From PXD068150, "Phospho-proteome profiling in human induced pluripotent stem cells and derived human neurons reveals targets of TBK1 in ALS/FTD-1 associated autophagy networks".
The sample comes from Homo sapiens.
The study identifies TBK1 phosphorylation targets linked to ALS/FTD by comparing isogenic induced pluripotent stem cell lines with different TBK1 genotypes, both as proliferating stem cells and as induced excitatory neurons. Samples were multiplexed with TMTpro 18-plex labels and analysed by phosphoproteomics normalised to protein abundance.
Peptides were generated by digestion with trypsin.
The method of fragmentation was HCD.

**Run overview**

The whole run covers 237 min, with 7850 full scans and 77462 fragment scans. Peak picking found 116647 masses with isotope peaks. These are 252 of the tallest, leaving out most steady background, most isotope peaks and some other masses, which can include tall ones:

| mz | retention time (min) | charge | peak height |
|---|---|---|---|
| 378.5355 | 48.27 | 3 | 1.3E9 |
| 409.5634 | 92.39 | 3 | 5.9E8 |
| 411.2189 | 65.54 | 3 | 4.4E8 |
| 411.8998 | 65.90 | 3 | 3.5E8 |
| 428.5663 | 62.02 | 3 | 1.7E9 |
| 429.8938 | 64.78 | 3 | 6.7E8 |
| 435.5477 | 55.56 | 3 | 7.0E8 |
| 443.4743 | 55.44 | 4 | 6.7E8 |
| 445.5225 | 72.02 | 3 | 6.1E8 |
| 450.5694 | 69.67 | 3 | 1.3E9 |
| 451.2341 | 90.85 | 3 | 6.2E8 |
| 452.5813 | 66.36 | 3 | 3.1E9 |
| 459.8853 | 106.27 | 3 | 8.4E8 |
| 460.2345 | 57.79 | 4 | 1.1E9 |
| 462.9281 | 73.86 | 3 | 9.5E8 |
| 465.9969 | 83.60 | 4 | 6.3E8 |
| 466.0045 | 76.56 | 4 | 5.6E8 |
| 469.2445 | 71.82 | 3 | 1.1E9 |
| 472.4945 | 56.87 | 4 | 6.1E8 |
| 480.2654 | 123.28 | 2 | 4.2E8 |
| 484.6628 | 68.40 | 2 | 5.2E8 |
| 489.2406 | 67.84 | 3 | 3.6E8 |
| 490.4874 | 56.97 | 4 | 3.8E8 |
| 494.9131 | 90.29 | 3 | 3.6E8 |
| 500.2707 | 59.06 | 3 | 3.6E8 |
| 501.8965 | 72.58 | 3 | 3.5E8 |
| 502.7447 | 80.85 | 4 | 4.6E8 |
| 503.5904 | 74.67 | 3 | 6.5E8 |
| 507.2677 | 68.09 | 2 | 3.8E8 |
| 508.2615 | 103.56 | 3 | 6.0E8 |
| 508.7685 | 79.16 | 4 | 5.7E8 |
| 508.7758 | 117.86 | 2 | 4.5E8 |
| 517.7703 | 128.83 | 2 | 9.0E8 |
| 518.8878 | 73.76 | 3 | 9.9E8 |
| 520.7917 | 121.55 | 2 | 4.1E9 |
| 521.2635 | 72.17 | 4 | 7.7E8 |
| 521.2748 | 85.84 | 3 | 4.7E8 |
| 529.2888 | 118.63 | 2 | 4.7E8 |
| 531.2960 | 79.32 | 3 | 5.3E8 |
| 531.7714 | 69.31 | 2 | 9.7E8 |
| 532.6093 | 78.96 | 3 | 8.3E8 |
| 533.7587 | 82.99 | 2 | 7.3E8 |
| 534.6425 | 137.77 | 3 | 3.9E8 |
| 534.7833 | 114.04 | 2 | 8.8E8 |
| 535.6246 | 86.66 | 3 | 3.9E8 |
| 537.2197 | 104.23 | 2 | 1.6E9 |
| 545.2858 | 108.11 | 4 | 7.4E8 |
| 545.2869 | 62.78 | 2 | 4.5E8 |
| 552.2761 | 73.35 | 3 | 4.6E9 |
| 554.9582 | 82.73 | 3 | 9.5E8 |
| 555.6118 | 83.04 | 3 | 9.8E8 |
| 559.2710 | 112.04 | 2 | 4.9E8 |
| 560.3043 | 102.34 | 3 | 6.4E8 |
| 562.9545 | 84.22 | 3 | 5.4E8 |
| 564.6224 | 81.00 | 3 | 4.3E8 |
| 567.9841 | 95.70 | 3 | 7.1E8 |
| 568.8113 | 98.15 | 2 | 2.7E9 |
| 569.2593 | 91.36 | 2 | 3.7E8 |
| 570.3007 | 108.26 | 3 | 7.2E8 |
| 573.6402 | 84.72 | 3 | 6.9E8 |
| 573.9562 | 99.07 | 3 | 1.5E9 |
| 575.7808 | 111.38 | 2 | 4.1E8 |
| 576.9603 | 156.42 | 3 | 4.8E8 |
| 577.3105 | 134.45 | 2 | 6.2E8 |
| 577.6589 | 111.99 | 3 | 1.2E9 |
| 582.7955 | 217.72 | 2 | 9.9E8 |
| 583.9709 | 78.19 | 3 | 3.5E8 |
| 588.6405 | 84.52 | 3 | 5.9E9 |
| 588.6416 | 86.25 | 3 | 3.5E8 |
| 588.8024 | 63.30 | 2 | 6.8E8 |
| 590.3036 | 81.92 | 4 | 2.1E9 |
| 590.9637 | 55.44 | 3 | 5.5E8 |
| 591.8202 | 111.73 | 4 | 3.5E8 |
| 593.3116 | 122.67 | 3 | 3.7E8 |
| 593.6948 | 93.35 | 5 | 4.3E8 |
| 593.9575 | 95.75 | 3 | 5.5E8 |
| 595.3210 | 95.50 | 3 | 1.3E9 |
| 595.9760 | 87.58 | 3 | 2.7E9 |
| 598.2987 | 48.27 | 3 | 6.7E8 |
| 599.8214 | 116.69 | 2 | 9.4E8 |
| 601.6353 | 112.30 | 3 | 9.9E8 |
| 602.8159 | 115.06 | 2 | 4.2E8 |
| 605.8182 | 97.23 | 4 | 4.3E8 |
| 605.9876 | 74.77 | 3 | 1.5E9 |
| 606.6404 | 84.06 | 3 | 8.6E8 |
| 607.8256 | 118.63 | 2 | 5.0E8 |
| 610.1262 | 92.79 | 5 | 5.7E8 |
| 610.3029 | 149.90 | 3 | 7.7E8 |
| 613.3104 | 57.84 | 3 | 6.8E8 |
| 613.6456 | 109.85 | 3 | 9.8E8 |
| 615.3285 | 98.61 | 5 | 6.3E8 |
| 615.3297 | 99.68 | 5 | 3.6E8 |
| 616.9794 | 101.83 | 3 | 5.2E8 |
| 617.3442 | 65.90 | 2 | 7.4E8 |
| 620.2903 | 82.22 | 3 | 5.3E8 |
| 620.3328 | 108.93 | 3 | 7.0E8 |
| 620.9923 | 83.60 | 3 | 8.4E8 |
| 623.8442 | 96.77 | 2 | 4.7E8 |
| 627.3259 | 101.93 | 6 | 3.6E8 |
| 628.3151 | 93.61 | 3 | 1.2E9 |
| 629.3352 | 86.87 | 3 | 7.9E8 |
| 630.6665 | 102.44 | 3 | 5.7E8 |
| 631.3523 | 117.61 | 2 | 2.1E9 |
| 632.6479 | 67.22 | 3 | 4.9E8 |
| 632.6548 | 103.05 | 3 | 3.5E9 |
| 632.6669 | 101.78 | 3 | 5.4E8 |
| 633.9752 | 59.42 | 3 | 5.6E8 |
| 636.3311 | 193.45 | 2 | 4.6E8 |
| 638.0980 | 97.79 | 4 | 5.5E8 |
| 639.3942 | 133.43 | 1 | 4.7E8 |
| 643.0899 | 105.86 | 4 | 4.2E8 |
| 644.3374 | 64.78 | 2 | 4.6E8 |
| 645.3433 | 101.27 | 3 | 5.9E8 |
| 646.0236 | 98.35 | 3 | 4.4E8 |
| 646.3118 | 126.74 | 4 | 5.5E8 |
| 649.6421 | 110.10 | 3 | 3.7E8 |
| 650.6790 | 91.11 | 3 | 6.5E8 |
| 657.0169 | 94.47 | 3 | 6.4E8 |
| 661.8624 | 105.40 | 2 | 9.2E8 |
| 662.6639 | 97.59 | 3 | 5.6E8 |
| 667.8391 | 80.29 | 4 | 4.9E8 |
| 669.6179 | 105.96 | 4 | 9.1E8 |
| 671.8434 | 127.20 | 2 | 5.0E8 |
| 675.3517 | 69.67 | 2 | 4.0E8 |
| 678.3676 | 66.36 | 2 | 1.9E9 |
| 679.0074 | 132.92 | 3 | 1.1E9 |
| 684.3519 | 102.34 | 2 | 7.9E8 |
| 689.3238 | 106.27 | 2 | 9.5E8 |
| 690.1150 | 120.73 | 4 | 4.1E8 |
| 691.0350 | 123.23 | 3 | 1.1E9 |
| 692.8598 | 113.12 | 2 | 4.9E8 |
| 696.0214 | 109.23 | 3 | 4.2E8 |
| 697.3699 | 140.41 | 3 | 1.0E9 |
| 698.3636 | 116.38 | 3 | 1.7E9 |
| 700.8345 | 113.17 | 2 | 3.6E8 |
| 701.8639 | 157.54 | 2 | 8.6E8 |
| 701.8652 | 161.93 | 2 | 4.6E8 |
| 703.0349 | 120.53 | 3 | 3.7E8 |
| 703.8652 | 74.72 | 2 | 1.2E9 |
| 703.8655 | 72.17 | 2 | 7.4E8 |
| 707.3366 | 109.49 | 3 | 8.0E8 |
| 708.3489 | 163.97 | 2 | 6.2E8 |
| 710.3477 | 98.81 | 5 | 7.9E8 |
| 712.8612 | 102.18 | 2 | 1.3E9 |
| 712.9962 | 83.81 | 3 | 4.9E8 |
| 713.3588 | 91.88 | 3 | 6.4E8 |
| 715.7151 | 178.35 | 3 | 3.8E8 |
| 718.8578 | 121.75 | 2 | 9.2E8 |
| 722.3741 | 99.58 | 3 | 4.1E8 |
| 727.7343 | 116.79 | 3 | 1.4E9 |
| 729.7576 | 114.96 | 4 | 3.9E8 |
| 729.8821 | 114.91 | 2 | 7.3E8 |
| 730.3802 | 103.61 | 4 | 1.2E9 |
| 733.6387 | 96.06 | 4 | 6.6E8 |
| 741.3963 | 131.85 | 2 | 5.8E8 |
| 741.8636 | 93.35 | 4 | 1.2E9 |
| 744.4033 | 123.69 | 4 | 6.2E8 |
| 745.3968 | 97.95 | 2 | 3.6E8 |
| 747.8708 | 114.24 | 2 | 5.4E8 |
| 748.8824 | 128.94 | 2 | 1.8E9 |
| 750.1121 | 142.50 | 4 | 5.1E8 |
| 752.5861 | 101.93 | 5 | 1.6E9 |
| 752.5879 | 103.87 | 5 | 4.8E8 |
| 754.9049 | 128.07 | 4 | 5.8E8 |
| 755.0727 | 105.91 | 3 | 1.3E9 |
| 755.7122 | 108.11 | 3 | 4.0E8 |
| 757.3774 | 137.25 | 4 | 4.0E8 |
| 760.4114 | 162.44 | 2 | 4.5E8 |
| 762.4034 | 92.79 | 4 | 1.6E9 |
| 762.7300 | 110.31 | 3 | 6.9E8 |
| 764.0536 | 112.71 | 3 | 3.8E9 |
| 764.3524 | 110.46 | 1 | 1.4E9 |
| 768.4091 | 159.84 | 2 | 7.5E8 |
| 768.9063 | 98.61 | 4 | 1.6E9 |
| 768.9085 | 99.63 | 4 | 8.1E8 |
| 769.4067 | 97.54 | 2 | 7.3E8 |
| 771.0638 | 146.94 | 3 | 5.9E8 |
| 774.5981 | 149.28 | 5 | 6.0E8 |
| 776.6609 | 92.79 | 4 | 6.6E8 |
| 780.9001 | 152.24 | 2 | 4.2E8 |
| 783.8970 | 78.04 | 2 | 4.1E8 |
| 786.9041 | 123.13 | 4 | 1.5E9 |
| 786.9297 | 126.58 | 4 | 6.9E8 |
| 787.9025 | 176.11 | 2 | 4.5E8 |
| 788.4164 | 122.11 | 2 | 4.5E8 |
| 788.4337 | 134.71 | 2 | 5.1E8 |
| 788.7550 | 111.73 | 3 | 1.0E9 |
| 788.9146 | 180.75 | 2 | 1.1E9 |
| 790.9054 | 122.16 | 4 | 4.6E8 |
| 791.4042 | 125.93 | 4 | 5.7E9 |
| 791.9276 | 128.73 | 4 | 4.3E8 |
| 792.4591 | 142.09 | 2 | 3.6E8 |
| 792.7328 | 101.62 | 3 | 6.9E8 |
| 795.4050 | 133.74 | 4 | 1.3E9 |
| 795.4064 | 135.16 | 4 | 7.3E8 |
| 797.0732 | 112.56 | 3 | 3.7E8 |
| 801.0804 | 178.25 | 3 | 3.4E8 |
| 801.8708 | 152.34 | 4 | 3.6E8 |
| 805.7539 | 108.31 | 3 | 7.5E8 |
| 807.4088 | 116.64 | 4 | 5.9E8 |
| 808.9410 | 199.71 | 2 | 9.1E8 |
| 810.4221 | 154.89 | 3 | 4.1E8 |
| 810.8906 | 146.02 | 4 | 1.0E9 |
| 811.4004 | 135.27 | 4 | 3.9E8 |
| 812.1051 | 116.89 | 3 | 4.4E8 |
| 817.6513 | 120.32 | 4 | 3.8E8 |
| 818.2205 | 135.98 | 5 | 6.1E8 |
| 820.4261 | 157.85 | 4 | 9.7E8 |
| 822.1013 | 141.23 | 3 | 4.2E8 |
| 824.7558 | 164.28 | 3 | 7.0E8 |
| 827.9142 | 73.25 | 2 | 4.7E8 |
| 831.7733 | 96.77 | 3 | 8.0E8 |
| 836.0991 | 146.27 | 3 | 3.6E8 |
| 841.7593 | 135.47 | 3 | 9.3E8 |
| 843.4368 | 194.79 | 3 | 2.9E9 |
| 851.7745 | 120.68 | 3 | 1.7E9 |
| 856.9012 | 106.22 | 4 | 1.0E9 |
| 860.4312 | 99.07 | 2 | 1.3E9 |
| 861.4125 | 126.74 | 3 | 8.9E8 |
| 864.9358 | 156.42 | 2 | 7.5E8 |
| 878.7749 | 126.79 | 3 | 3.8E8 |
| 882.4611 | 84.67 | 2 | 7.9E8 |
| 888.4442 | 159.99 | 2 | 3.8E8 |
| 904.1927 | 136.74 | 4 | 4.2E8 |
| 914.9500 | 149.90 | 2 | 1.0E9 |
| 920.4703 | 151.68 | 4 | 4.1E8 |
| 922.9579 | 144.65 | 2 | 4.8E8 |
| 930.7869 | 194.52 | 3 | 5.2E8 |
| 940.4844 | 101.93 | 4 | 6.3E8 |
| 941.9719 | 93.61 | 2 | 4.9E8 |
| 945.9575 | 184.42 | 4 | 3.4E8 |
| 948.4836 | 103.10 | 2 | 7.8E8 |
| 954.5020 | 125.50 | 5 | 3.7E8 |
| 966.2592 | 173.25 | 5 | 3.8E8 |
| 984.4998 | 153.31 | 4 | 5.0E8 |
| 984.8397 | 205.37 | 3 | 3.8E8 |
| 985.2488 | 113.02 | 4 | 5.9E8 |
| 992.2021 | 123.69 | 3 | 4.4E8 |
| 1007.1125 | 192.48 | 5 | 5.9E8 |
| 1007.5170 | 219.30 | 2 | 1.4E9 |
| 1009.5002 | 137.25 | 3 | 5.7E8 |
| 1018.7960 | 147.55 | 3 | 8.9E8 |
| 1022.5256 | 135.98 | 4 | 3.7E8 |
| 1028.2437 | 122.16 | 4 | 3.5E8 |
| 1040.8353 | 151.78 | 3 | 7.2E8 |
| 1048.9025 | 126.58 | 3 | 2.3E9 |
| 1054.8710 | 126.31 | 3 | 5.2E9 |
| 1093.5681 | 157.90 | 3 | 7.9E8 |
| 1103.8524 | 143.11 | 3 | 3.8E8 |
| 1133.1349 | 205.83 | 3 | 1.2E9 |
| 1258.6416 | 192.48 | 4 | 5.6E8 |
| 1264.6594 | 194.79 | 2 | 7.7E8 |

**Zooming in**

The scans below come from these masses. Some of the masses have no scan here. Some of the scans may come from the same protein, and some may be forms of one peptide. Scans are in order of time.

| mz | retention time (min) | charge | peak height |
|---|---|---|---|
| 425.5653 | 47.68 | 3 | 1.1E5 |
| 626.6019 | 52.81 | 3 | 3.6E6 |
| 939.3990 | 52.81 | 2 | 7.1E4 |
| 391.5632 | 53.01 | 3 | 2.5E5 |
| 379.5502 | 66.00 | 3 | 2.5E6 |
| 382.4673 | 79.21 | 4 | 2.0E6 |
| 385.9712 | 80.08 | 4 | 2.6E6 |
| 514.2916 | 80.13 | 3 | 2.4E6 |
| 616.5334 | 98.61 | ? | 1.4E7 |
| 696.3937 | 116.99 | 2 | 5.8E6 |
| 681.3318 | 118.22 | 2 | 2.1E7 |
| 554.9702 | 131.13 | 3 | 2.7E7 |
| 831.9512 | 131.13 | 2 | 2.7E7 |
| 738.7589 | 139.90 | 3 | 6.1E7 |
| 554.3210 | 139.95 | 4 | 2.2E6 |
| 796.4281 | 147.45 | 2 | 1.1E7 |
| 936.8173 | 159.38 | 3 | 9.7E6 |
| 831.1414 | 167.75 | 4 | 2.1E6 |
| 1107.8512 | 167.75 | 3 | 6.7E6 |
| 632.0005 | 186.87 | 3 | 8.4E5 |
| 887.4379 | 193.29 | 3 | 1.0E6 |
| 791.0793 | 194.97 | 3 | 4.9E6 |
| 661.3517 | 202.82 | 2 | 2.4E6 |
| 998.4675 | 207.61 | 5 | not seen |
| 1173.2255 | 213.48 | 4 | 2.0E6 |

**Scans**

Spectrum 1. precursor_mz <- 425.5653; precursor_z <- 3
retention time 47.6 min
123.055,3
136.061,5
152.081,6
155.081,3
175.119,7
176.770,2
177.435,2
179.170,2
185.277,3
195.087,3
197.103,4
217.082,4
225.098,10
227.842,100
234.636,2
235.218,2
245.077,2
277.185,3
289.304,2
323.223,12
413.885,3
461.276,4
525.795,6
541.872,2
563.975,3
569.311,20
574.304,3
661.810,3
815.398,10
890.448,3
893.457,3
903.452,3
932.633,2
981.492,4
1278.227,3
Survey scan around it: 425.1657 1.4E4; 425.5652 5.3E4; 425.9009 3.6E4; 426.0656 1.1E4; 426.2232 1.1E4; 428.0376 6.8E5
Assigned peaks: none made
ID: unidentified

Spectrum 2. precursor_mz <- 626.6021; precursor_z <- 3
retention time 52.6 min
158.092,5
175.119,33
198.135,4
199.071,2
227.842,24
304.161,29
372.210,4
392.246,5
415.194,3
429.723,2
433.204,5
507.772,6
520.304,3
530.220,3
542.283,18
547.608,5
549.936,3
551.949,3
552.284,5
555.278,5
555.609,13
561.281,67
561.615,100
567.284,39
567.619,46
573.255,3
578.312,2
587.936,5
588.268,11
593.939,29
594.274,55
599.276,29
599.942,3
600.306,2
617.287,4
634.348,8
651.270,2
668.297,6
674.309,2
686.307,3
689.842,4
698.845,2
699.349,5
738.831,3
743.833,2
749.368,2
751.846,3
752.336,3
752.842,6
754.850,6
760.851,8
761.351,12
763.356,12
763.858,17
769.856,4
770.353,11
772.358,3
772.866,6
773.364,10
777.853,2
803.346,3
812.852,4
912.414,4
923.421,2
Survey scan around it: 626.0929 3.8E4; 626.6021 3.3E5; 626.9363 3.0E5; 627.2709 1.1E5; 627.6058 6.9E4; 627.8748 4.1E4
Assigned peaks: 158.092 = y1-NH3, 175.119 = y1, 304.161 = y2, 392.246 = b1, 415.194 = y3-H2O, 429.723 = b5^2, 433.204 = y3, 507.772 = b6^2, 520.304 = b2, 542.283 = b7-H3PO4^2, 593.939 = precursor-H3PO4^3, 594.274 = precursor-H3PO4^3 M+1, 599.276 = y5-H3PO4, 634.348 = b3, 674.309 = b9-H3PO4^2, 738.831 = b10-H3PO4^2, 803.346 = b11-H3PO4^2
ID: (tmtpro)-SQNHSRS(ph)PS(ph)EER
Probability correct: 90%
Alternative assignments: (tmtpro)-SQNHS(ph)RS(ph)PSEER [5%]
Localization is not certain.
Protein: Nuclear speckle splicing regulatory protein 1 (NSRP1, Q9H0G5)

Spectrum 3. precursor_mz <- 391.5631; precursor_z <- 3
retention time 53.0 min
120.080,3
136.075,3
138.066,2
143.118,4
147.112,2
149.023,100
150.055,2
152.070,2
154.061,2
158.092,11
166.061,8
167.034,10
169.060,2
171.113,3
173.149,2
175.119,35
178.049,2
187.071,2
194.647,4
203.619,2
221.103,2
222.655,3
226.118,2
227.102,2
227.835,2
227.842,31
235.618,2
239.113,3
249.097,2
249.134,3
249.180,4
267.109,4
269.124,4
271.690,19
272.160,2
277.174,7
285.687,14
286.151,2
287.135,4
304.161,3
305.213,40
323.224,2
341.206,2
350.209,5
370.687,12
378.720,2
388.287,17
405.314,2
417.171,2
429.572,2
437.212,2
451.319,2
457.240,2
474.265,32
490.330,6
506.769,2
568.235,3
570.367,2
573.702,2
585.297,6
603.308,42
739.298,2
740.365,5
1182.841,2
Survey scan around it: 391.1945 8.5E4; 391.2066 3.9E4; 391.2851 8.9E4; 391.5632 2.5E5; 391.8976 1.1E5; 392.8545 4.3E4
Assigned peaks: 158.092 = y1-NH3, 175.119 = y1, 277.174 = b2-NH3^2, 285.687 = b2^2, 286.151 = y2-H2O, 287.135 = y2-NH3, 304.161 = y2, 305.213 = tag ion, 341.206 = b3-H2O^2, 350.209 = b3^2, 370.687 = y6^2, 378.720 = b4^2, 405.314 = a1, 437.212 = internal HEGL, 457.240 = y4-NH3, 474.265 = y4, 570.367 = b2, 585.297 = y5-H2O, 603.308 = y5, 740.365 = y6
ID: (tmtpro)-KHEGLER
Probability correct: 50%
Alternative assignments: K(tmtpro)HEGLER [45%]
Localization is not certain.
Protein: Spectrin alpha chain, non-erythrocytic 1 (SPTAN1, Q13813)

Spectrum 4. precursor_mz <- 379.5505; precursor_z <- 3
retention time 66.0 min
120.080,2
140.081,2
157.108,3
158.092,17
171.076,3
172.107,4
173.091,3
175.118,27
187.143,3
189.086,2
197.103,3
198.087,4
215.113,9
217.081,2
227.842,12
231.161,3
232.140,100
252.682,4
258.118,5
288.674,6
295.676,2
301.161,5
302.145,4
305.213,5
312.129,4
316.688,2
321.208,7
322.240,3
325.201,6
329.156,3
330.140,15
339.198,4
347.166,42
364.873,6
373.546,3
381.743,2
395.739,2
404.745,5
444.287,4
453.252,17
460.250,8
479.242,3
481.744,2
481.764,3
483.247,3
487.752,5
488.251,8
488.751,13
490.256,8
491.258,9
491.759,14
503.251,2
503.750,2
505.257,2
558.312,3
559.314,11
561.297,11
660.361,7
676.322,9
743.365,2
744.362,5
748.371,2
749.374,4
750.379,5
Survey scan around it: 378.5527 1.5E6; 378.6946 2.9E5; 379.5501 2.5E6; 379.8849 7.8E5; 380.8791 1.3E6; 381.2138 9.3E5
Assigned peaks: 157.108 = y1-H2O, 158.092 = y1-NH3, 175.118 = y1, 189.086 = internal DT-CO, 215.113 = y2-NH3, 217.081 = internal DT, 231.161 = b1^2, 232.140 = y2, 288.674 = b2^2, 305.213 = tag ion, 329.156 = y3-H2O, 330.140 = y3-NH3, 339.198 = b3^2, 347.166 = y3, 373.546 = precursor-H2O^3, 395.739 = b4^2, 453.252 = b5^2, 460.250 = y4, 481.764 = b6^2, 559.314 = b2-NH3, 561.297 = y5, 660.361 = b3-NH3, 676.322 = y6
ID: (tmtpro)-RDTIN(deam)GR
Probability correct: 99%
Protein: Spectrin alpha chain, non-erythrocytic 1 (SPTAN1, Q13813)

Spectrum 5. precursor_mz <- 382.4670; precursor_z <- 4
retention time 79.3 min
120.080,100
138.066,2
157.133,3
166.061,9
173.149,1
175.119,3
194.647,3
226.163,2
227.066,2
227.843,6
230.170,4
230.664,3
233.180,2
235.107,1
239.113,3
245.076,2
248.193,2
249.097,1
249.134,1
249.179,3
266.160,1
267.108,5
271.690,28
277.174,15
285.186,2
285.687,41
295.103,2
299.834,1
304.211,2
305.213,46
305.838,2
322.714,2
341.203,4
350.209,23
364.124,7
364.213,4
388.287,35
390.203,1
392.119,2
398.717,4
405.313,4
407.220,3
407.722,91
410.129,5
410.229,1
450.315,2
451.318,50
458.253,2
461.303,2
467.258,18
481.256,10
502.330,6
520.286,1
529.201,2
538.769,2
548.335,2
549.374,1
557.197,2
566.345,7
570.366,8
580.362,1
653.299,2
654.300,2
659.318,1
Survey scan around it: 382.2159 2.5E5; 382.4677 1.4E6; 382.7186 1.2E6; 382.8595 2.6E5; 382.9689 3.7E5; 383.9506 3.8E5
Assigned peaks: 120.080 = Imm-F, 226.163 = y1^2, 227.066 = internal ED-H2O, 239.113 = internal HE-CO, 245.076 = internal ED, 249.097 = internal HE-H2O, 267.108 = internal HE, 277.174 = b2-NH3^2, 285.687 = b2^2, 305.213 = tag ion, 341.203 = b3-H2O^2, 350.209 = b3^2, 398.717 = b4-H2O^2, 405.313 = a1, 407.722 = b4^2, 451.318 = y1, 481.256 = b5^2, 529.201 = internal HEDF, 538.769 = b6^2, 548.335 = y2-H2O, 566.345 = y2, 570.366 = b2
ID: K(tmtpro)HEDFDK(tmtpro)
Probability correct: 45%
Alternative assignments: (tmtpro)-KHEDFDK(tmtpro) [25%]
Localization is not certain.
Protein: Spectrin alpha chain, non-erythrocytic 1 (SPTAN1, Q13813), if the peptide is right

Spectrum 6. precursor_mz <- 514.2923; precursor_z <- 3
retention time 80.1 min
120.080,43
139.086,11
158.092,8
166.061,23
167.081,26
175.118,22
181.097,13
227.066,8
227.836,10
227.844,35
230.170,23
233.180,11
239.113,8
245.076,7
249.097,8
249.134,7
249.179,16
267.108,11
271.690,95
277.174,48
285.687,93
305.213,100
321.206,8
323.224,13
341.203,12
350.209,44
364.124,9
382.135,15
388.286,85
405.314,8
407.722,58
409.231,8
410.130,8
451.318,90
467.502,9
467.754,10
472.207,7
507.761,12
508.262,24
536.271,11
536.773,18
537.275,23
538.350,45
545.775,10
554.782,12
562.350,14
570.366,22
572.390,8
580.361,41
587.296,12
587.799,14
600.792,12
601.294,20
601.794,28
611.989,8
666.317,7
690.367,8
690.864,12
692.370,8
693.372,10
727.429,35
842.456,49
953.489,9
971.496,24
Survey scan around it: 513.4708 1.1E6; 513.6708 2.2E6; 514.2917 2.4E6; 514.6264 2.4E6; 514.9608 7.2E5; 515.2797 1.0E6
Assigned peaks: 120.080 = Imm-F, 227.066 = internal ED-H2O, 239.113 = internal HE-CO, 245.076 = internal ED, 249.097 = internal HE-H2O, 267.108 = internal HE, 277.174 = b2-NH3^2, 285.687 = b2^2, 305.213 = tag ion, 341.203 = b3-H2O^2, 350.209 = b3^2, 364.124 = internal HED-H2O, 382.135 = internal HED, 405.314 = a1, 407.722 = b4^2, 451.318 = y1, 536.773 = b6-H2O^2, 537.275 = b6-H2O^2 M+1, 545.775 = b6^2, 554.782 = y6^2, 562.350 = y2-H2O, 570.366 = b2, 580.361 = y2, 727.429 = y3, 842.456 = y4, 953.489 = y5-H2O, 971.496 = y5
ID: (tmtpro)-KHEDFEK(tmtpro)
Probability correct: 65%
Alternative assignments: K(tmtpro)HEDFEK(tmtpro) [30%]
Localization is not certain.
Protein: Spectrin alpha chain, non-erythrocytic 1 (SPTAN1, Q13813)

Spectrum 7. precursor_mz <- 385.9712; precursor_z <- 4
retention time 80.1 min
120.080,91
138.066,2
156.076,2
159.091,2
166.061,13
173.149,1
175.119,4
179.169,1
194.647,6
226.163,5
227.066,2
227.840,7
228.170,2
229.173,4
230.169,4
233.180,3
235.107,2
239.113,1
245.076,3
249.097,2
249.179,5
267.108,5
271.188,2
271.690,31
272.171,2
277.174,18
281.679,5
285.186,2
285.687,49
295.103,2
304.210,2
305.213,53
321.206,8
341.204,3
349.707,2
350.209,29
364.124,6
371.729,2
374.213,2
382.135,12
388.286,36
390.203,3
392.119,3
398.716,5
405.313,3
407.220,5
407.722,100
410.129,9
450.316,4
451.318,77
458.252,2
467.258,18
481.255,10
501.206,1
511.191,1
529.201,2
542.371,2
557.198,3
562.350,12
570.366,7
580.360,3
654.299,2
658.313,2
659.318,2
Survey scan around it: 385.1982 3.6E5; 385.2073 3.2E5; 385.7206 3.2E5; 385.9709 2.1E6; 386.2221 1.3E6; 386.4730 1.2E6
Assigned peaks: 120.080 = Imm-F, 226.163 = y1^2, 227.066 = internal ED-H2O, 239.113 = internal HE-CO, 245.076 = internal ED, 249.097 = internal HE-H2O, 267.108 = internal HE, 277.174 = b2-NH3^2, 281.679 = y2-H2O^2, 285.687 = b2^2, 305.213 = tag ion, 341.204 = b3-H2O^2, 350.209 = b3^2, 364.124 = internal HED-H2O, 382.135 = internal HED, 398.716 = b4-H2O^2, 405.313 = a1, 407.722 = b4^2, 451.318 = y1, 481.255 = b5^2, 529.201 = internal HEDF, 542.371 = a2, 562.350 = y2-H2O, 570.366 = b2, 580.360 = y2
ID: K(tmtpro)HEDFEK(tmtpro)
Probability correct: 45%
Alternative assignments: (tmtpro)-KHEDFEK(tmtpro) [20%]
Localization is not certain.
Protein: Spectrin alpha chain, non-erythrocytic 1 (SPTAN1, Q13813), if the peptide is right

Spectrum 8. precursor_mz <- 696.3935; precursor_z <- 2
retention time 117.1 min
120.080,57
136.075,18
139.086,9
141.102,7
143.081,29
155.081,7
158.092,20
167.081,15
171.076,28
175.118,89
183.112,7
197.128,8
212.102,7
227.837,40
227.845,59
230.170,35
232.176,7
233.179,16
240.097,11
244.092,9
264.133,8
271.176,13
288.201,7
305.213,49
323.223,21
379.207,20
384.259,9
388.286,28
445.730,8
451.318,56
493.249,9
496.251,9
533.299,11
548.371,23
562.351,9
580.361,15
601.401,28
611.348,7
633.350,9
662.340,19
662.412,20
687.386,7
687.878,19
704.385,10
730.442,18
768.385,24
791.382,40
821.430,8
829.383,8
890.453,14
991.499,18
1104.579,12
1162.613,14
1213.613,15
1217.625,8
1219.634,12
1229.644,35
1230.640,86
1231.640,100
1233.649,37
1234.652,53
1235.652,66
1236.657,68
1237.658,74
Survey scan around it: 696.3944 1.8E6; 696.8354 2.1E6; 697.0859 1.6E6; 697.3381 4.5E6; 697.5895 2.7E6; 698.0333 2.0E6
Assigned peaks: 158.092 = y1-NH3, 175.118 = y1, 271.176 = y2-NH3, 288.201 = y2, 305.213 = tag ion, 384.259 = y3-NH3, 533.299 = b2, 601.401 = y5, 662.340 = b3, 687.386 = precursor-H2O^2, 687.878 = precursor-NH3^2, 730.442 = y6, 791.382 = b4, 890.453 = b5, 991.499 = b6, 1104.579 = b7
ID: (tmtpro)-NNEEVTLIR
Probability correct: 99%
Protein: E3 ubiquitin-protein ligase HERC2 (HERC2, O95714)

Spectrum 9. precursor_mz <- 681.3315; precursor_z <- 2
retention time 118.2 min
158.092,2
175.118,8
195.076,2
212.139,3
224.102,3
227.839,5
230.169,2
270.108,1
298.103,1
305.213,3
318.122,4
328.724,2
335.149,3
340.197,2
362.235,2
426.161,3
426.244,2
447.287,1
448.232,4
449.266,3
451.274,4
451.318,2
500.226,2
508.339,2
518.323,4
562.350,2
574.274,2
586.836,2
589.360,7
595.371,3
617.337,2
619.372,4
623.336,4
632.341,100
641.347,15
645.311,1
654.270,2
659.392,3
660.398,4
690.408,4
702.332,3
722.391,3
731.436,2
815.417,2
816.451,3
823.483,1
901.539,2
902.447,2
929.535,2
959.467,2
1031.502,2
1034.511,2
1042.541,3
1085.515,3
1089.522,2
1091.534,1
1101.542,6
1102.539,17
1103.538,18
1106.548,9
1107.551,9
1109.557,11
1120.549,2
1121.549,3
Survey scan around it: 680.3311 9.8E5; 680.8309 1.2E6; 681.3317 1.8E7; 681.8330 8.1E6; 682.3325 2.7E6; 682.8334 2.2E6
Assigned peaks: 158.092 = y1-NH3, 175.118 = y1, 305.213 = tag ion, 318.122 = y2-NH3, 335.149 = y2, 362.235 = b1, 448.232 = y3, 449.266 = b2, 562.350 = b3, 574.274 = y5-H3PO4, 619.372 = b4, 632.341 = precursor-H3PO4^2, 645.311 = y6-H3PO4, 690.408 = b5, 702.332 = y7-H3PO4, 815.417 = y8-H3PO4, 816.451 = b7-H3PO4, 902.447 = y9-H3PO4, 929.535 = b8-H3PO4
ID: (tmtpro)-GSLGAGS(ph)LC(cam)R
Probability correct: 99%
Protein: Partitioning defective 6 homolog gamma (PARD6G, Q9BYG4)

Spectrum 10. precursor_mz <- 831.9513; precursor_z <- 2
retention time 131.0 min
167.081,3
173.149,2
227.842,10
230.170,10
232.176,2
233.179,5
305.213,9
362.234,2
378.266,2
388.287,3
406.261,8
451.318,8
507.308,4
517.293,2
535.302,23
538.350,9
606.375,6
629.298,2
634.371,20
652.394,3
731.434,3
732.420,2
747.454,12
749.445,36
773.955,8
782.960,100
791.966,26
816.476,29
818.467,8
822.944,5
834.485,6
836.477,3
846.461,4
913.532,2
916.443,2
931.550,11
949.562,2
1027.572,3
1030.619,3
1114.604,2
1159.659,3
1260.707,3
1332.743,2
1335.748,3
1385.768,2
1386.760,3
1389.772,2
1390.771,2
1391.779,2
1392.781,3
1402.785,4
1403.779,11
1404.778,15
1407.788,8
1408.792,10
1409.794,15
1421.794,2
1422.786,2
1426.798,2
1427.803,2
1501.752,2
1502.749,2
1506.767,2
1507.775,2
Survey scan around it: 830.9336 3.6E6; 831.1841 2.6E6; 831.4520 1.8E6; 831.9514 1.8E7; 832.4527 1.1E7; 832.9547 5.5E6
Assigned peaks: 305.213 = tag ion, 378.266 = a1, 406.261 = b1, 451.318 = y1, 507.308 = a2, 517.293 = b2-H2O, 535.302 = b2, 538.350 = y2, 606.375 = a3, 634.371 = b3, 652.394 = y3, 731.434 = y4-H2O, 732.420 = y4-NH3, 747.454 = b4, 749.445 = y4, 782.960 = precursor-H3PO4^2, 816.476 = b5-H3PO4, 818.467 = y5-H3PO4, 822.944 = precursor-H2O^2, 913.532 = b6-H3PO4, 916.443 = y5, 931.550 = y6-H3PO4, 1027.572 = b7-H3PO4, 1030.619 = y7-H3PO4, 1114.604 = b8-H3PO4, 1159.659 = y8-H3PO4
ID: (tmtpro)-TEVLS(ph)PNSK(tmtpro)
Probability correct: 99%
Protein: Histone-lysine N-methyltransferase 2C (KMT2C, Q8NEZ4)

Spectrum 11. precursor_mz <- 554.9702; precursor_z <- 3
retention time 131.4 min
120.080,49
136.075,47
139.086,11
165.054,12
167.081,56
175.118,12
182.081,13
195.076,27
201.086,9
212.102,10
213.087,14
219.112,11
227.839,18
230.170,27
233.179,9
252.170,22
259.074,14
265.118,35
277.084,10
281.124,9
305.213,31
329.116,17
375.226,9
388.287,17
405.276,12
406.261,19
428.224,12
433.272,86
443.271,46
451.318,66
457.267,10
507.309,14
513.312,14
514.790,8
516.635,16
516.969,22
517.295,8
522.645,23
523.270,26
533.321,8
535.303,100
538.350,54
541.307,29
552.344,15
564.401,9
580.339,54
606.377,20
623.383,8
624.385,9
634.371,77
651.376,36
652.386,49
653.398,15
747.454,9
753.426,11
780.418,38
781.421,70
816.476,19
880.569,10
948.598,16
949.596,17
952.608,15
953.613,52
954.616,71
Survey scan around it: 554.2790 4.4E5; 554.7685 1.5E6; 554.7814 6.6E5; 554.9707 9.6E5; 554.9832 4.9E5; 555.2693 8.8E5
Same neutral mass as scan 10, at another charge and at about the same time. Shared peaks include scan 10's b1, b2, b3, b4, y1, y2 and y3.
Assigned peaks: 305.213 = tag ion, 375.226 = y4^2, 406.261 = b1, 451.318 = y1, 507.309 = a2, 517.295 = b2-H2O, 535.303 = b2, 538.350 = y2, 580.339 = y8-H3PO4^2, 606.377 = a3, 634.371 = b3, 652.386 = y3, 747.454 = b4, 816.476 = b5-H3PO4
ID: (tmtpro)-TEVLS(ph)PNSK(tmtpro)
Probability correct: 99%
Protein: Histone-lysine N-methyltransferase 2C (KMT2C, Q8NEZ4)

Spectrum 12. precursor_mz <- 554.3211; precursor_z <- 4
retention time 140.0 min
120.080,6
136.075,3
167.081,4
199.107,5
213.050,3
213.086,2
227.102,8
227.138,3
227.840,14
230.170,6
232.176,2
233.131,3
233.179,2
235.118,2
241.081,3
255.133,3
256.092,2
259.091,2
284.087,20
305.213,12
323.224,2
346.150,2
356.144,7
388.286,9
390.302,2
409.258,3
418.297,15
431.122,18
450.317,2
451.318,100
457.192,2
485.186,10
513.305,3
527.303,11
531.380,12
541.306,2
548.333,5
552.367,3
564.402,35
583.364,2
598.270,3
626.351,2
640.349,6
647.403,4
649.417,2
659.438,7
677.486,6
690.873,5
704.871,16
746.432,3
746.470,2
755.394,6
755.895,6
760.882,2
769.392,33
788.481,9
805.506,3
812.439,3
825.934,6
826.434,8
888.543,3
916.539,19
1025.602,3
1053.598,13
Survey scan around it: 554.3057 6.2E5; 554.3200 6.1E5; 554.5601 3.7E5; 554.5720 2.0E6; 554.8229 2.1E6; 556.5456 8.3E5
Assigned peaks: 199.107 = internal PE-CO, 227.102 = internal PE, 235.118 = internal HP, 241.081 = internal EE-H2O, 259.091 = internal EE, 305.213 = tag ion, 356.144 = internal PEE, 390.302 = a1, 418.297 = b1, 451.318 = y1, 485.186 = internal PEEE, 527.303 = b6^2, 531.380 = b2, 564.402 = y2, 598.270 = internal PEEEL, 640.349 = b8^2, 659.438 = b3, 677.486 = y3, 704.871 = b9^2, 760.882 = b10-NH3^2, 769.392 = b10^2, 788.481 = b4, 825.934 = b11^2, 826.434 = b11^2 M+1, 888.543 = a5, 916.539 = b5, 1025.602 = a6, 1053.598 = b6
ID: (tmtpro)-LIQEQHPEEELIK(tmtpro)
Probability correct: 99%
Protein: Spectrin alpha chain, non-erythrocytic 1 (SPTAN1, Q13813)

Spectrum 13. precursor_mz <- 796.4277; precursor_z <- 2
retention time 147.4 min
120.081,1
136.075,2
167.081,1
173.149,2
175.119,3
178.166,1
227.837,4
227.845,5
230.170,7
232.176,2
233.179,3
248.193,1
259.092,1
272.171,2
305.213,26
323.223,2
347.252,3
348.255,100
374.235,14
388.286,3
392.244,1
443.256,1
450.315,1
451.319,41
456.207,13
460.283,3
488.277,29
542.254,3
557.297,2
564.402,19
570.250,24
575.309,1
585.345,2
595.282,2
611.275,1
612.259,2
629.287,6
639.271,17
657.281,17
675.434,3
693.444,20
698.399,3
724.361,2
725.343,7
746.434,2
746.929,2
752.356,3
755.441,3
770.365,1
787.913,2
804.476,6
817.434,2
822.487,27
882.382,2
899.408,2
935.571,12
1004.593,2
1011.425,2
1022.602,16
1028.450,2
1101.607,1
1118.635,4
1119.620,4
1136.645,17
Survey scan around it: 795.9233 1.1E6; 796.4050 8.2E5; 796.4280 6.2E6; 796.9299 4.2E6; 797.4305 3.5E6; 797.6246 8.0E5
Assigned peaks: 259.092 = internal EE, 305.213 = tag ion, 451.319 = y1, 456.207 = b1, 542.254 = a2, 564.402 = y2, 570.250 = b2, 629.287 = a3, 639.271 = b3-H2O, 657.281 = b3, 675.434 = y3-H2O, 693.444 = y3, 752.356 = b4-H2O, 770.365 = b4, 787.913 = precursor-NH3^2, 804.476 = y4-H2O, 822.487 = y4, 882.382 = b5-NH3, 899.408 = b5, 935.571 = y5, 1004.593 = y6-H2O, 1011.425 = b6-NH3, 1022.602 = y6, 1028.450 = b6, 1118.635 = y7-H2O, 1119.620 = y7-NH3, 1136.645 = y7
ID: (tmtpro)-C(triox)NSLEEIK(tmtpro)
Probability correct: 90%
Protein: Spectrin alpha chain, non-erythrocytic 1 (SPTAN1, Q13813)

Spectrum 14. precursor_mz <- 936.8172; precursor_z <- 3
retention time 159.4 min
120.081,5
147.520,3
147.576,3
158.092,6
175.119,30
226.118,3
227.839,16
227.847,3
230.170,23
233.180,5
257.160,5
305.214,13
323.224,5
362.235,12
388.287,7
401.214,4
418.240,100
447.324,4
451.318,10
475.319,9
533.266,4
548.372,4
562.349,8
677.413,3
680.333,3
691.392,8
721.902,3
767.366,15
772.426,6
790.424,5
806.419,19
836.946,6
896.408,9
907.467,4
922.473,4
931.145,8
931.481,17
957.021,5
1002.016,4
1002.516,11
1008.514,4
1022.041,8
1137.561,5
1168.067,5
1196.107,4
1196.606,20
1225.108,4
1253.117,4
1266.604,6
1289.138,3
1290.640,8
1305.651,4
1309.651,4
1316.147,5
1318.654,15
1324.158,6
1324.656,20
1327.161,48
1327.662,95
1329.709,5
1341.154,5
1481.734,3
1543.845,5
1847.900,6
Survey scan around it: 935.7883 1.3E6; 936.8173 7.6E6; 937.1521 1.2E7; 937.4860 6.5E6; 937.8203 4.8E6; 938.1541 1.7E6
Assigned peaks: 120.081 = Imm-F, 158.092 = y1-NH3, 175.119 = y1, 257.160 = y2-NH3, 305.214 = tag ion, 362.235 = b1, 401.214 = y4-NH3, 418.240 = y4, 447.324 = a2, 475.319 = b2, 533.266 = y5, 562.349 = b3, 680.333 = y6, 691.392 = b4, 767.366 = y7, 806.419 = b5, 896.408 = y8, 907.467 = b6, 931.145 = precursor-NH3^3, 931.481 = precursor-NH3^3 M+1, 957.021 = b12^2, 1002.016 = y15^2, 1008.514 = b7, 1137.561 = b8, 1196.107 = b16^2, 1266.604 = b9
ID: (tmtpro)-GLSEDTTEETLK(tmtpro)ESFDGSVR
Probability correct: 99%
Protein: Nucleolin (NCL, P19338)

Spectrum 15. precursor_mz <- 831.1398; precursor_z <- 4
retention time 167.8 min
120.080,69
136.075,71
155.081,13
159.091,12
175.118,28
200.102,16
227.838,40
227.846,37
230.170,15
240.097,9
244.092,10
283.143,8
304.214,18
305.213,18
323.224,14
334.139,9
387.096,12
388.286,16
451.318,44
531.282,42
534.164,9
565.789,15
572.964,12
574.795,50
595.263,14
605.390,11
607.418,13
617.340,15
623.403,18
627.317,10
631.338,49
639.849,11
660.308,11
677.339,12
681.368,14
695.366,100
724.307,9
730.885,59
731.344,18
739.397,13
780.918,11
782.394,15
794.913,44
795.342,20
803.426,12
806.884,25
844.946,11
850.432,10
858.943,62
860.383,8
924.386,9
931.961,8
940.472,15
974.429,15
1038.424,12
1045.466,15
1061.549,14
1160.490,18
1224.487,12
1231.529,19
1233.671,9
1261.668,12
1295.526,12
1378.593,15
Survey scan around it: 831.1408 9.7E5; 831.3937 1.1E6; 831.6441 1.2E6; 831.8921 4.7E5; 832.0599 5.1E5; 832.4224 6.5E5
Assigned peaks: 120.080 = Imm-F, 136.075 = Imm-Y, 159.091 = Imm-W, 175.118 = y1, 200.102 = internal QA, 244.092 = internal QD, 305.213 = tag ion, 334.139 = internal FAD, 531.282 = b6^2, 565.789 = b7-H2O^2, 574.795 = b7^2, 595.263 = y4, 631.338 = b8^2, 660.308 = y5-CH4SO, 695.366 = b9^2, 724.307 = y5, 730.885 = b10^2, 731.344 = y6-CH4SO, 794.913 = b11^2, 795.342 = y6, 850.432 = b12-NH3^2, 858.943 = b12^2, 860.383 = y7-CH4SO, 924.386 = y7, 931.961 = b13-NH3^2, 940.472 = b13^2, 974.429 = y8-CH4SO, 1038.424 = y8, 1045.466 = y9-CH4SO, 1061.549 = b6, 1160.490 = y10-CH4SO, 1224.487 = y10, 1231.529 = y11-CH4SO, 1233.671 = a8, 1261.668 = b8, 1295.526 = y11, 1378.593 = y12-CH4SO
ID: (tmtpro)-RQDLEDSLQAQQYFADANEAESWM(ox)R
Probability correct: 99%
Protein: Spectrin alpha chain, non-erythrocytic 1 (SPTAN1, Q13813)

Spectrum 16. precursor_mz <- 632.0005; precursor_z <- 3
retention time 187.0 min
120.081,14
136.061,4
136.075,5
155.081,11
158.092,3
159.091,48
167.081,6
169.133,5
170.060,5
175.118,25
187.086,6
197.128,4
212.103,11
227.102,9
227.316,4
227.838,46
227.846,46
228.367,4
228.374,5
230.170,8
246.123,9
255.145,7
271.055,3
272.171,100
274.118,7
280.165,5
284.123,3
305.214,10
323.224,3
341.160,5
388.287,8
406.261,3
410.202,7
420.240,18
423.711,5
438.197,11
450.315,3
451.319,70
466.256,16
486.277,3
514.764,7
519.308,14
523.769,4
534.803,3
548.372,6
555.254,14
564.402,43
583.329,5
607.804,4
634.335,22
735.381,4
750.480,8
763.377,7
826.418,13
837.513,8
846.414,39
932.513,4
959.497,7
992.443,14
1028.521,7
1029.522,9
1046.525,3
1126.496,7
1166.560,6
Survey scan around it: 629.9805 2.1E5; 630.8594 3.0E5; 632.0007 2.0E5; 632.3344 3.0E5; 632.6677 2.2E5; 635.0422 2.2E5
Assigned peaks: 159.091 = Imm-W, 305.214 = tag ion, 420.240 = b1, 451.319 = y1, 519.308 = b2, 564.402 = y2, 634.335 = b3, 735.381 = a4, 750.480 = y3, 763.377 = b4, 837.513 = y4, 846.414 = b5-H3PO4, 959.497 = b6-H3PO4, 1046.525 = b7-H3PO4, 1126.496 = b7-H2O
ID: (tmtpro)-DVDET(ph)ISWIK(tmtpro)
Probability correct: 99%
Protein: Spectrin alpha chain, non-erythrocytic 1 (SPTAN1, Q13813)

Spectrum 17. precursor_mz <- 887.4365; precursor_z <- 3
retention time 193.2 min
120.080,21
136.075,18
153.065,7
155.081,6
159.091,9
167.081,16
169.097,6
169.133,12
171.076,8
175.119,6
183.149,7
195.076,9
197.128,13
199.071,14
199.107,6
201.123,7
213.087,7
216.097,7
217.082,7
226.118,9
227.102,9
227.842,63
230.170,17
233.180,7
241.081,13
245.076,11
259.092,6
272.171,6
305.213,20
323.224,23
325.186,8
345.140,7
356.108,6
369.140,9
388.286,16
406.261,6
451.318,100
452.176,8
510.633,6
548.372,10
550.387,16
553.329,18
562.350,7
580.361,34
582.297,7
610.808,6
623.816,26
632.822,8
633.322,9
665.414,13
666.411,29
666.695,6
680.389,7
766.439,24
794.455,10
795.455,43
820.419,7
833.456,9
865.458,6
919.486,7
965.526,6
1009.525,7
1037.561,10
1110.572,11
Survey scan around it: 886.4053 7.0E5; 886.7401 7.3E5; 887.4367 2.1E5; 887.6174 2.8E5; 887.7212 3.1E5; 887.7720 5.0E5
Assigned peaks: 120.080 = Imm-F, 159.091 = Imm-W, 305.213 = tag ion, 345.140 = internal TNE, 406.261 = b1, 451.318 = y1, 553.329 = b2, 562.350 = y2-H2O, 580.361 = y2, 666.411 = b3, 766.439 = y3, 795.455 = b4, 965.526 = b6-H3PO4, 1009.525 = y5, 1110.572 = y6
ID: (tmtpro)-TFLETS(ph)TDTAVTNEWEK(tmtpro)
Probability correct: 45%
Alternative assignments: (tmtpro)-TFLET(ph)STDTAVTNEWEK(tmtpro) [30%]; (tmtpro)-TFLETSTDT(ph)AVTNEWEK(tmtpro) [10%]; (tmtpro)-TFLETST(ph)DTAVTNEWEK(tmtpro) [10%]
Localization is not certain.
Protein: Band 4.1-like protein 3 (EPB41L3, Q9Y2J2)

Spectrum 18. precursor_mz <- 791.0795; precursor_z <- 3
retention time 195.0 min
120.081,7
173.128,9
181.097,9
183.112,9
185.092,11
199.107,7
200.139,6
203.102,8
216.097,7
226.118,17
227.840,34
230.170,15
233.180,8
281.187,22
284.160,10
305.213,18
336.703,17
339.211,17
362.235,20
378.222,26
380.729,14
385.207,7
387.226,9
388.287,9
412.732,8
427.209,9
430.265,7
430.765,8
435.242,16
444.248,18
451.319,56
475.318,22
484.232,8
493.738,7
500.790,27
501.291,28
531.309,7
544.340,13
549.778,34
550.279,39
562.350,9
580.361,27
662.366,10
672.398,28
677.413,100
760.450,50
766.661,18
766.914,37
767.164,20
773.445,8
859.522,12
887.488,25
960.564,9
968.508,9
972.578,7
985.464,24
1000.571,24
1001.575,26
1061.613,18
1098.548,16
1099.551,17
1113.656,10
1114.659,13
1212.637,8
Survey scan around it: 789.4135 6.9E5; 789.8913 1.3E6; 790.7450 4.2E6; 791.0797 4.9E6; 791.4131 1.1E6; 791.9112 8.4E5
Assigned peaks: 185.092 = internal TT-H2O, 203.102 = internal TT, 216.097 = internal TN, 305.213 = tag ion, 339.211 = y3^2, 362.235 = b1, 380.729 = y4-H3PO4^2, 430.265 = y5-H3PO4^2, 430.765 = y5-H3PO4^2 M+1, 451.319 = y1, 475.318 = b2, 531.309 = y7-H3PO4^2, 544.340 = b3-H3PO4, 562.350 = y2-H2O, 580.361 = y2, 672.398 = b4-H3PO4, 677.413 = y3, 760.450 = y4-H3PO4, 773.445 = b5-H3PO4, 859.522 = y5-H3PO4, 887.488 = b6-H3PO4, 960.564 = y6-H3PO4, 985.464 = b6, 1000.571 = b7-H3PO4, 1001.575 = b7-H3PO4 M+1, 1061.613 = y7-H3PO4, 1098.548 = b7, 1099.551 = b7 M+1, 1113.656 = b8-H3PO4, 1114.659 = b8-H3PO4 M+1
ID: (tmtpro)-GIS(ph)QTNLITTVT(ph)PEK(tmtpro) picked at isotope +1
Probability correct: 90%
Alternative assignments: (tmtpro)-GISQT(ph)NLITTVT(ph)PEK(tmtpro) picked at isotope +1 [5%]
Localization is not certain.
Protein: Band 4.1-like protein 3 (EPB41L3, Q9Y2J2)

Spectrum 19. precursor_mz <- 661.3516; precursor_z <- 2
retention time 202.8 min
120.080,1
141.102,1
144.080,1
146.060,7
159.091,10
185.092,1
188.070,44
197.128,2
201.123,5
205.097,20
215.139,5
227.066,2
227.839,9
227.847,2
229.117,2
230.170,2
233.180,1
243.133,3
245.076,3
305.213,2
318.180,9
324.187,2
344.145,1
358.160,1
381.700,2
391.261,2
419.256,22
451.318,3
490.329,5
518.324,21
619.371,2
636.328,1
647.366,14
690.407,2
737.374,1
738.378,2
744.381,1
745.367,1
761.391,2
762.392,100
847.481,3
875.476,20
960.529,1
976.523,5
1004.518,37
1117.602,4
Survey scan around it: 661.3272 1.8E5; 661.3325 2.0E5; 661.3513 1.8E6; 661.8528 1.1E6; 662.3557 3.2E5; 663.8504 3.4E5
Assigned peaks: 159.091 = Imm-W, 201.123 = internal VE-CO, 205.097 = y1, 215.139 = internal IE-CO, 227.066 = internal ED-H2O, 229.117 = internal VE, 243.133 = internal IE, 245.076 = internal ED, 305.213 = tag ion, 318.180 = y2, 344.145 = internal VED, 358.160 = internal EDI, 391.261 = a1, 419.256 = b1, 490.329 = a2, 518.324 = b2, 619.371 = a3, 647.366 = b3, 744.381 = b4-H2O, 745.367 = b4-NH3, 762.392 = b4, 847.481 = a5, 875.476 = b5, 976.523 = a6, 1004.518 = b6, 1117.602 = b7
ID: (tmtpro)-NVEDIELW
Probability correct: 99%
Protein: Spectrin alpha chain, non-erythrocytic 1 (SPTAN1, Q13813)

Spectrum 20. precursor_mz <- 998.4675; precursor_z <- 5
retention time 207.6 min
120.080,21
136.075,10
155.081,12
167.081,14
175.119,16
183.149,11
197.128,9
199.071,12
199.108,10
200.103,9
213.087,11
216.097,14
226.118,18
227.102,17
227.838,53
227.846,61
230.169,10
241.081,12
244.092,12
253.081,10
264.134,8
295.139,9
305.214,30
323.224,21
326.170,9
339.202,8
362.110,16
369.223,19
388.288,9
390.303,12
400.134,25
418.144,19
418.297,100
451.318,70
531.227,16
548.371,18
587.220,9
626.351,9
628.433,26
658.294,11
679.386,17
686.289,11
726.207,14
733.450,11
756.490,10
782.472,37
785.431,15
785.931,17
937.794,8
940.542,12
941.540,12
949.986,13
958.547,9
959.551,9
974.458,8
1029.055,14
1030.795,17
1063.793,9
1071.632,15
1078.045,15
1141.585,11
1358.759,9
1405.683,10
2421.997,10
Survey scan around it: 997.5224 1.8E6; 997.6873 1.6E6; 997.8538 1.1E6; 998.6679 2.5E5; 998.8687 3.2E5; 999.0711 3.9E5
Assigned peaks: 120.080 = Imm-F, 136.075 = Imm-Y, 305.214 = tag ion, 339.202 = internal PIQ, 362.110 = internal PPS(ph), 390.303 = a1, 418.297 = b1, 451.318 = y1, 587.220 = internal PPS(ph)PQ, 628.433 = b3, 686.289 = internal PPS(ph)PQV, 756.490 = b4, 782.472 = y4, 940.542 = b6-H2O, 941.540 = b6-H2O M+1, 958.547 = b6, 959.551 = b6 M+1, 1071.632 = b7, 1141.585 = y7, 1405.683 = y10-NH3
ID: (tmtpro)-IPIQDSLSQAQTS(ph)QPPS(ph)PQVFS(ph)PGSSNSRPPSPM(ox)DPYAK(tmtpro)
Probability correct: 15%
Alternative assignments: (tmtpro)-IPIQDSLSQAQTS(ph)QPPS(ph)PQVFSPGSSNSRPPS(ph)PM(ox)DPYAK(tmtpro) [10%]; (tmtpro)-IPIQDSLSQAQT(ph)SQPPS(ph)PQVFS(ph)PGSSNSRPPSPM(ox)DPYAK(tmtpro) [5%]; (tmtpro)-IPIQDSLSQAQT(ph)SQPPS(ph)PQVFSPGSSNSRPPS(ph)PM(ox)DPYAK(tmtpro) [5%]
Localization is not certain.
Protein: Histone-lysine N-methyltransferase 2C (KMT2C, Q8NEZ4), if the peptide is right

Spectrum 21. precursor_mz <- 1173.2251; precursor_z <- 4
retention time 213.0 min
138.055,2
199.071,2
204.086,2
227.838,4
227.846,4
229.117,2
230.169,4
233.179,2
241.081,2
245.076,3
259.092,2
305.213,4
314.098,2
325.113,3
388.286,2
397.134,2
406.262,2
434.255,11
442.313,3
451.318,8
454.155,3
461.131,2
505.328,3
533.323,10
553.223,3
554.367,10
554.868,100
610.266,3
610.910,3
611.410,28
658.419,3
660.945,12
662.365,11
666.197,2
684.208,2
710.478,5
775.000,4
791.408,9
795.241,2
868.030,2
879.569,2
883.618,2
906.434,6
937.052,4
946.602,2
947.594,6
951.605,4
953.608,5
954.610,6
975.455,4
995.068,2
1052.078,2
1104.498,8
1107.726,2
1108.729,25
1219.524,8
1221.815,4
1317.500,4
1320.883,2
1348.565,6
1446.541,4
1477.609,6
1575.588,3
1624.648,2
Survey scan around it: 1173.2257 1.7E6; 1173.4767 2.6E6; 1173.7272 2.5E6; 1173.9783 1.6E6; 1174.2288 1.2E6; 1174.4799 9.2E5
Assigned peaks: 229.117 = internal VE, 241.081 = internal EE-H2O, 245.076 = internal ED, 259.092 = internal EE, 305.213 = tag ion, 406.262 = a1, 434.255 = b1, 442.313 = y2^2, 451.318 = y1, 505.328 = a2, 533.323 = b2, 554.868 = y4^2, 611.410 = y5^2, 658.419 = internal PQK(tmtpro), 660.945 = y6^2, 662.365 = b3, 710.478 = y7^2, 775.000 = y8^2, 791.408 = b4, 868.030 = y10^2, 883.618 = y2, 906.434 = b5, 975.455 = b6-H3PO4, 1104.498 = b7-H3PO4, 1108.729 = y4, 1219.524 = b8-H3PO4, 1221.815 = y5, 1317.500 = b8, 1320.883 = y6, 1348.565 = b9-H3PO4, 1446.541 = b9, 1477.609 = b10-H3PO4, 1575.588 = b10, 1624.648 = b11-H3PO4
ID: (tmtpro)-EVEEDS(ph)EDEEM(ox)S(ph)EDEEDDS(ph)S(ph)GEEVVIPQK(tmtpro)K(tmtpro)
Probability correct: 98%
Protein: Nucleolin (NCL, P19338)

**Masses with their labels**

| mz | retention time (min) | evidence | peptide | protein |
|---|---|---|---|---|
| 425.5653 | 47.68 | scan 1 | no label | - |
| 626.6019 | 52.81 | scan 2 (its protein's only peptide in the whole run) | (tmtpro)-SQNHSRS(ph)PS(ph)EER (site uncertain) | NSRP1 (rests on one peptide) |
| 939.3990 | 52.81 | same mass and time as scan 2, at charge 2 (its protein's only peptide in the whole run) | (tmtpro)-SQNHSRS(ph)PS(ph)EER (site uncertain) | NSRP1 (rests on one peptide) |
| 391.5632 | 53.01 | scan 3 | (tmtpro)-KHEGLER (site uncertain) | SPTAN1 |
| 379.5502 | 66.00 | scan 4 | (tmtpro)-RDTIN(deam)GR | SPTAN1 |
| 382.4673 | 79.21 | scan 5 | K(tmtpro)HEDFDK(tmtpro) (only a guess) | SPTAN1, if the peptide is right |
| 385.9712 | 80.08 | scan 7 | K(tmtpro)HEDFEK(tmtpro) (only a guess) | SPTAN1, if the peptide is right |
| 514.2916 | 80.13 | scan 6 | (tmtpro)-KHEDFEK(tmtpro) (site uncertain) | SPTAN1 |
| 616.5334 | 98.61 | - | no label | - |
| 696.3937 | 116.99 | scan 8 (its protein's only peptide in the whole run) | (tmtpro)-NNEEVTLIR | HERC2 (rests on one peptide) |
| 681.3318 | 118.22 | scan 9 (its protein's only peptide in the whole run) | (tmtpro)-GSLGAGS(ph)LC(cam)R | PARD6G (rests on one peptide) |
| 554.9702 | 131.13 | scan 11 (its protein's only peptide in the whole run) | (tmtpro)-TEVLS(ph)PNSK(tmtpro) | KMT2C (rests on one peptide) |
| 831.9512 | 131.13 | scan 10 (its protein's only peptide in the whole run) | (tmtpro)-TEVLS(ph)PNSK(tmtpro) | KMT2C (rests on one peptide) |
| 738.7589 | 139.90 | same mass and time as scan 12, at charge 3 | (tmtpro)-LIQEQHPEEELIK(tmtpro) | SPTAN1 |
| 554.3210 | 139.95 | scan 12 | (tmtpro)-LIQEQHPEEELIK(tmtpro) | SPTAN1 |
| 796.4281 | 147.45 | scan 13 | (tmtpro)-C(triox)NSLEEIK(tmtpro) | SPTAN1 |
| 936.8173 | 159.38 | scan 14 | (tmtpro)-GLSEDTTEETLK(tmtpro)ESFDGSVR | NCL |
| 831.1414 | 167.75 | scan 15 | (tmtpro)-RQDLEDSLQAQQYFADANEAESWM(ox)R | SPTAN1 |
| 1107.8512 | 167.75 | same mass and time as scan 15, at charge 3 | (tmtpro)-RQDLEDSLQAQQYFADANEAESWM(ox)R | SPTAN1 |
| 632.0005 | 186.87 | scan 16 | (tmtpro)-DVDET(ph)ISWIK(tmtpro) | SPTAN1 |
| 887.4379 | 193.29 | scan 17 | (tmtpro)-TFLETS(ph)TDTAVTNEWEK(tmtpro) (site uncertain) | EPB41L3 |
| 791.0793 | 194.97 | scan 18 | (tmtpro)-GIS(ph)QTNLITTVT(ph)PEK(tmtpro) picked at isotope +1 (site uncertain) | EPB41L3 |
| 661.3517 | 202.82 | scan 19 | (tmtpro)-NVEDIELW | SPTAN1 |
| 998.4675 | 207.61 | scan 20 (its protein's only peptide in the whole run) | (tmtpro)-IPIQDSLSQAQTS(ph)QPPS(ph)PQVFS(ph)PGSSNSRPPSPM(ox)DPYAK(tmtpro) (only a guess) | KMT2C, if the peptide is right (rests on one peptide) |
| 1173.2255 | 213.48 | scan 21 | (tmtpro)-EVEEDS(ph)EDEEM(ox)S(ph)EDEEDDS(ph)S(ph)GEEVVIPQK(tmtpro)K(tmtpro) | NCL |

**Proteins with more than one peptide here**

- Scans 3, 4, 6, 12, 13, 15, 16 and 19: 8 peptides of Spectrin alpha chain, non-erythrocytic 1 (SPTAN1, Q13813). These scans cover residues 215-227, 263-272, 296-302, 508-514, 686-693, 883-907, 1739-1745 and 2120-2127 of its 2472 residues. Scans 5 and 7 may belong here too.
- Scans 14 and 21: 2 peptides of Nucleolin (NCL, P19338). These scans cover residues 23-52 and 578-597 of its 710 residues.
- Scans 17 and 18: 2 peptides of Band 4.1-like protein 3 (EPB41L3, Q9Y2J2). These scans cover residues 458-472 and 741-757 of its 1087 residues.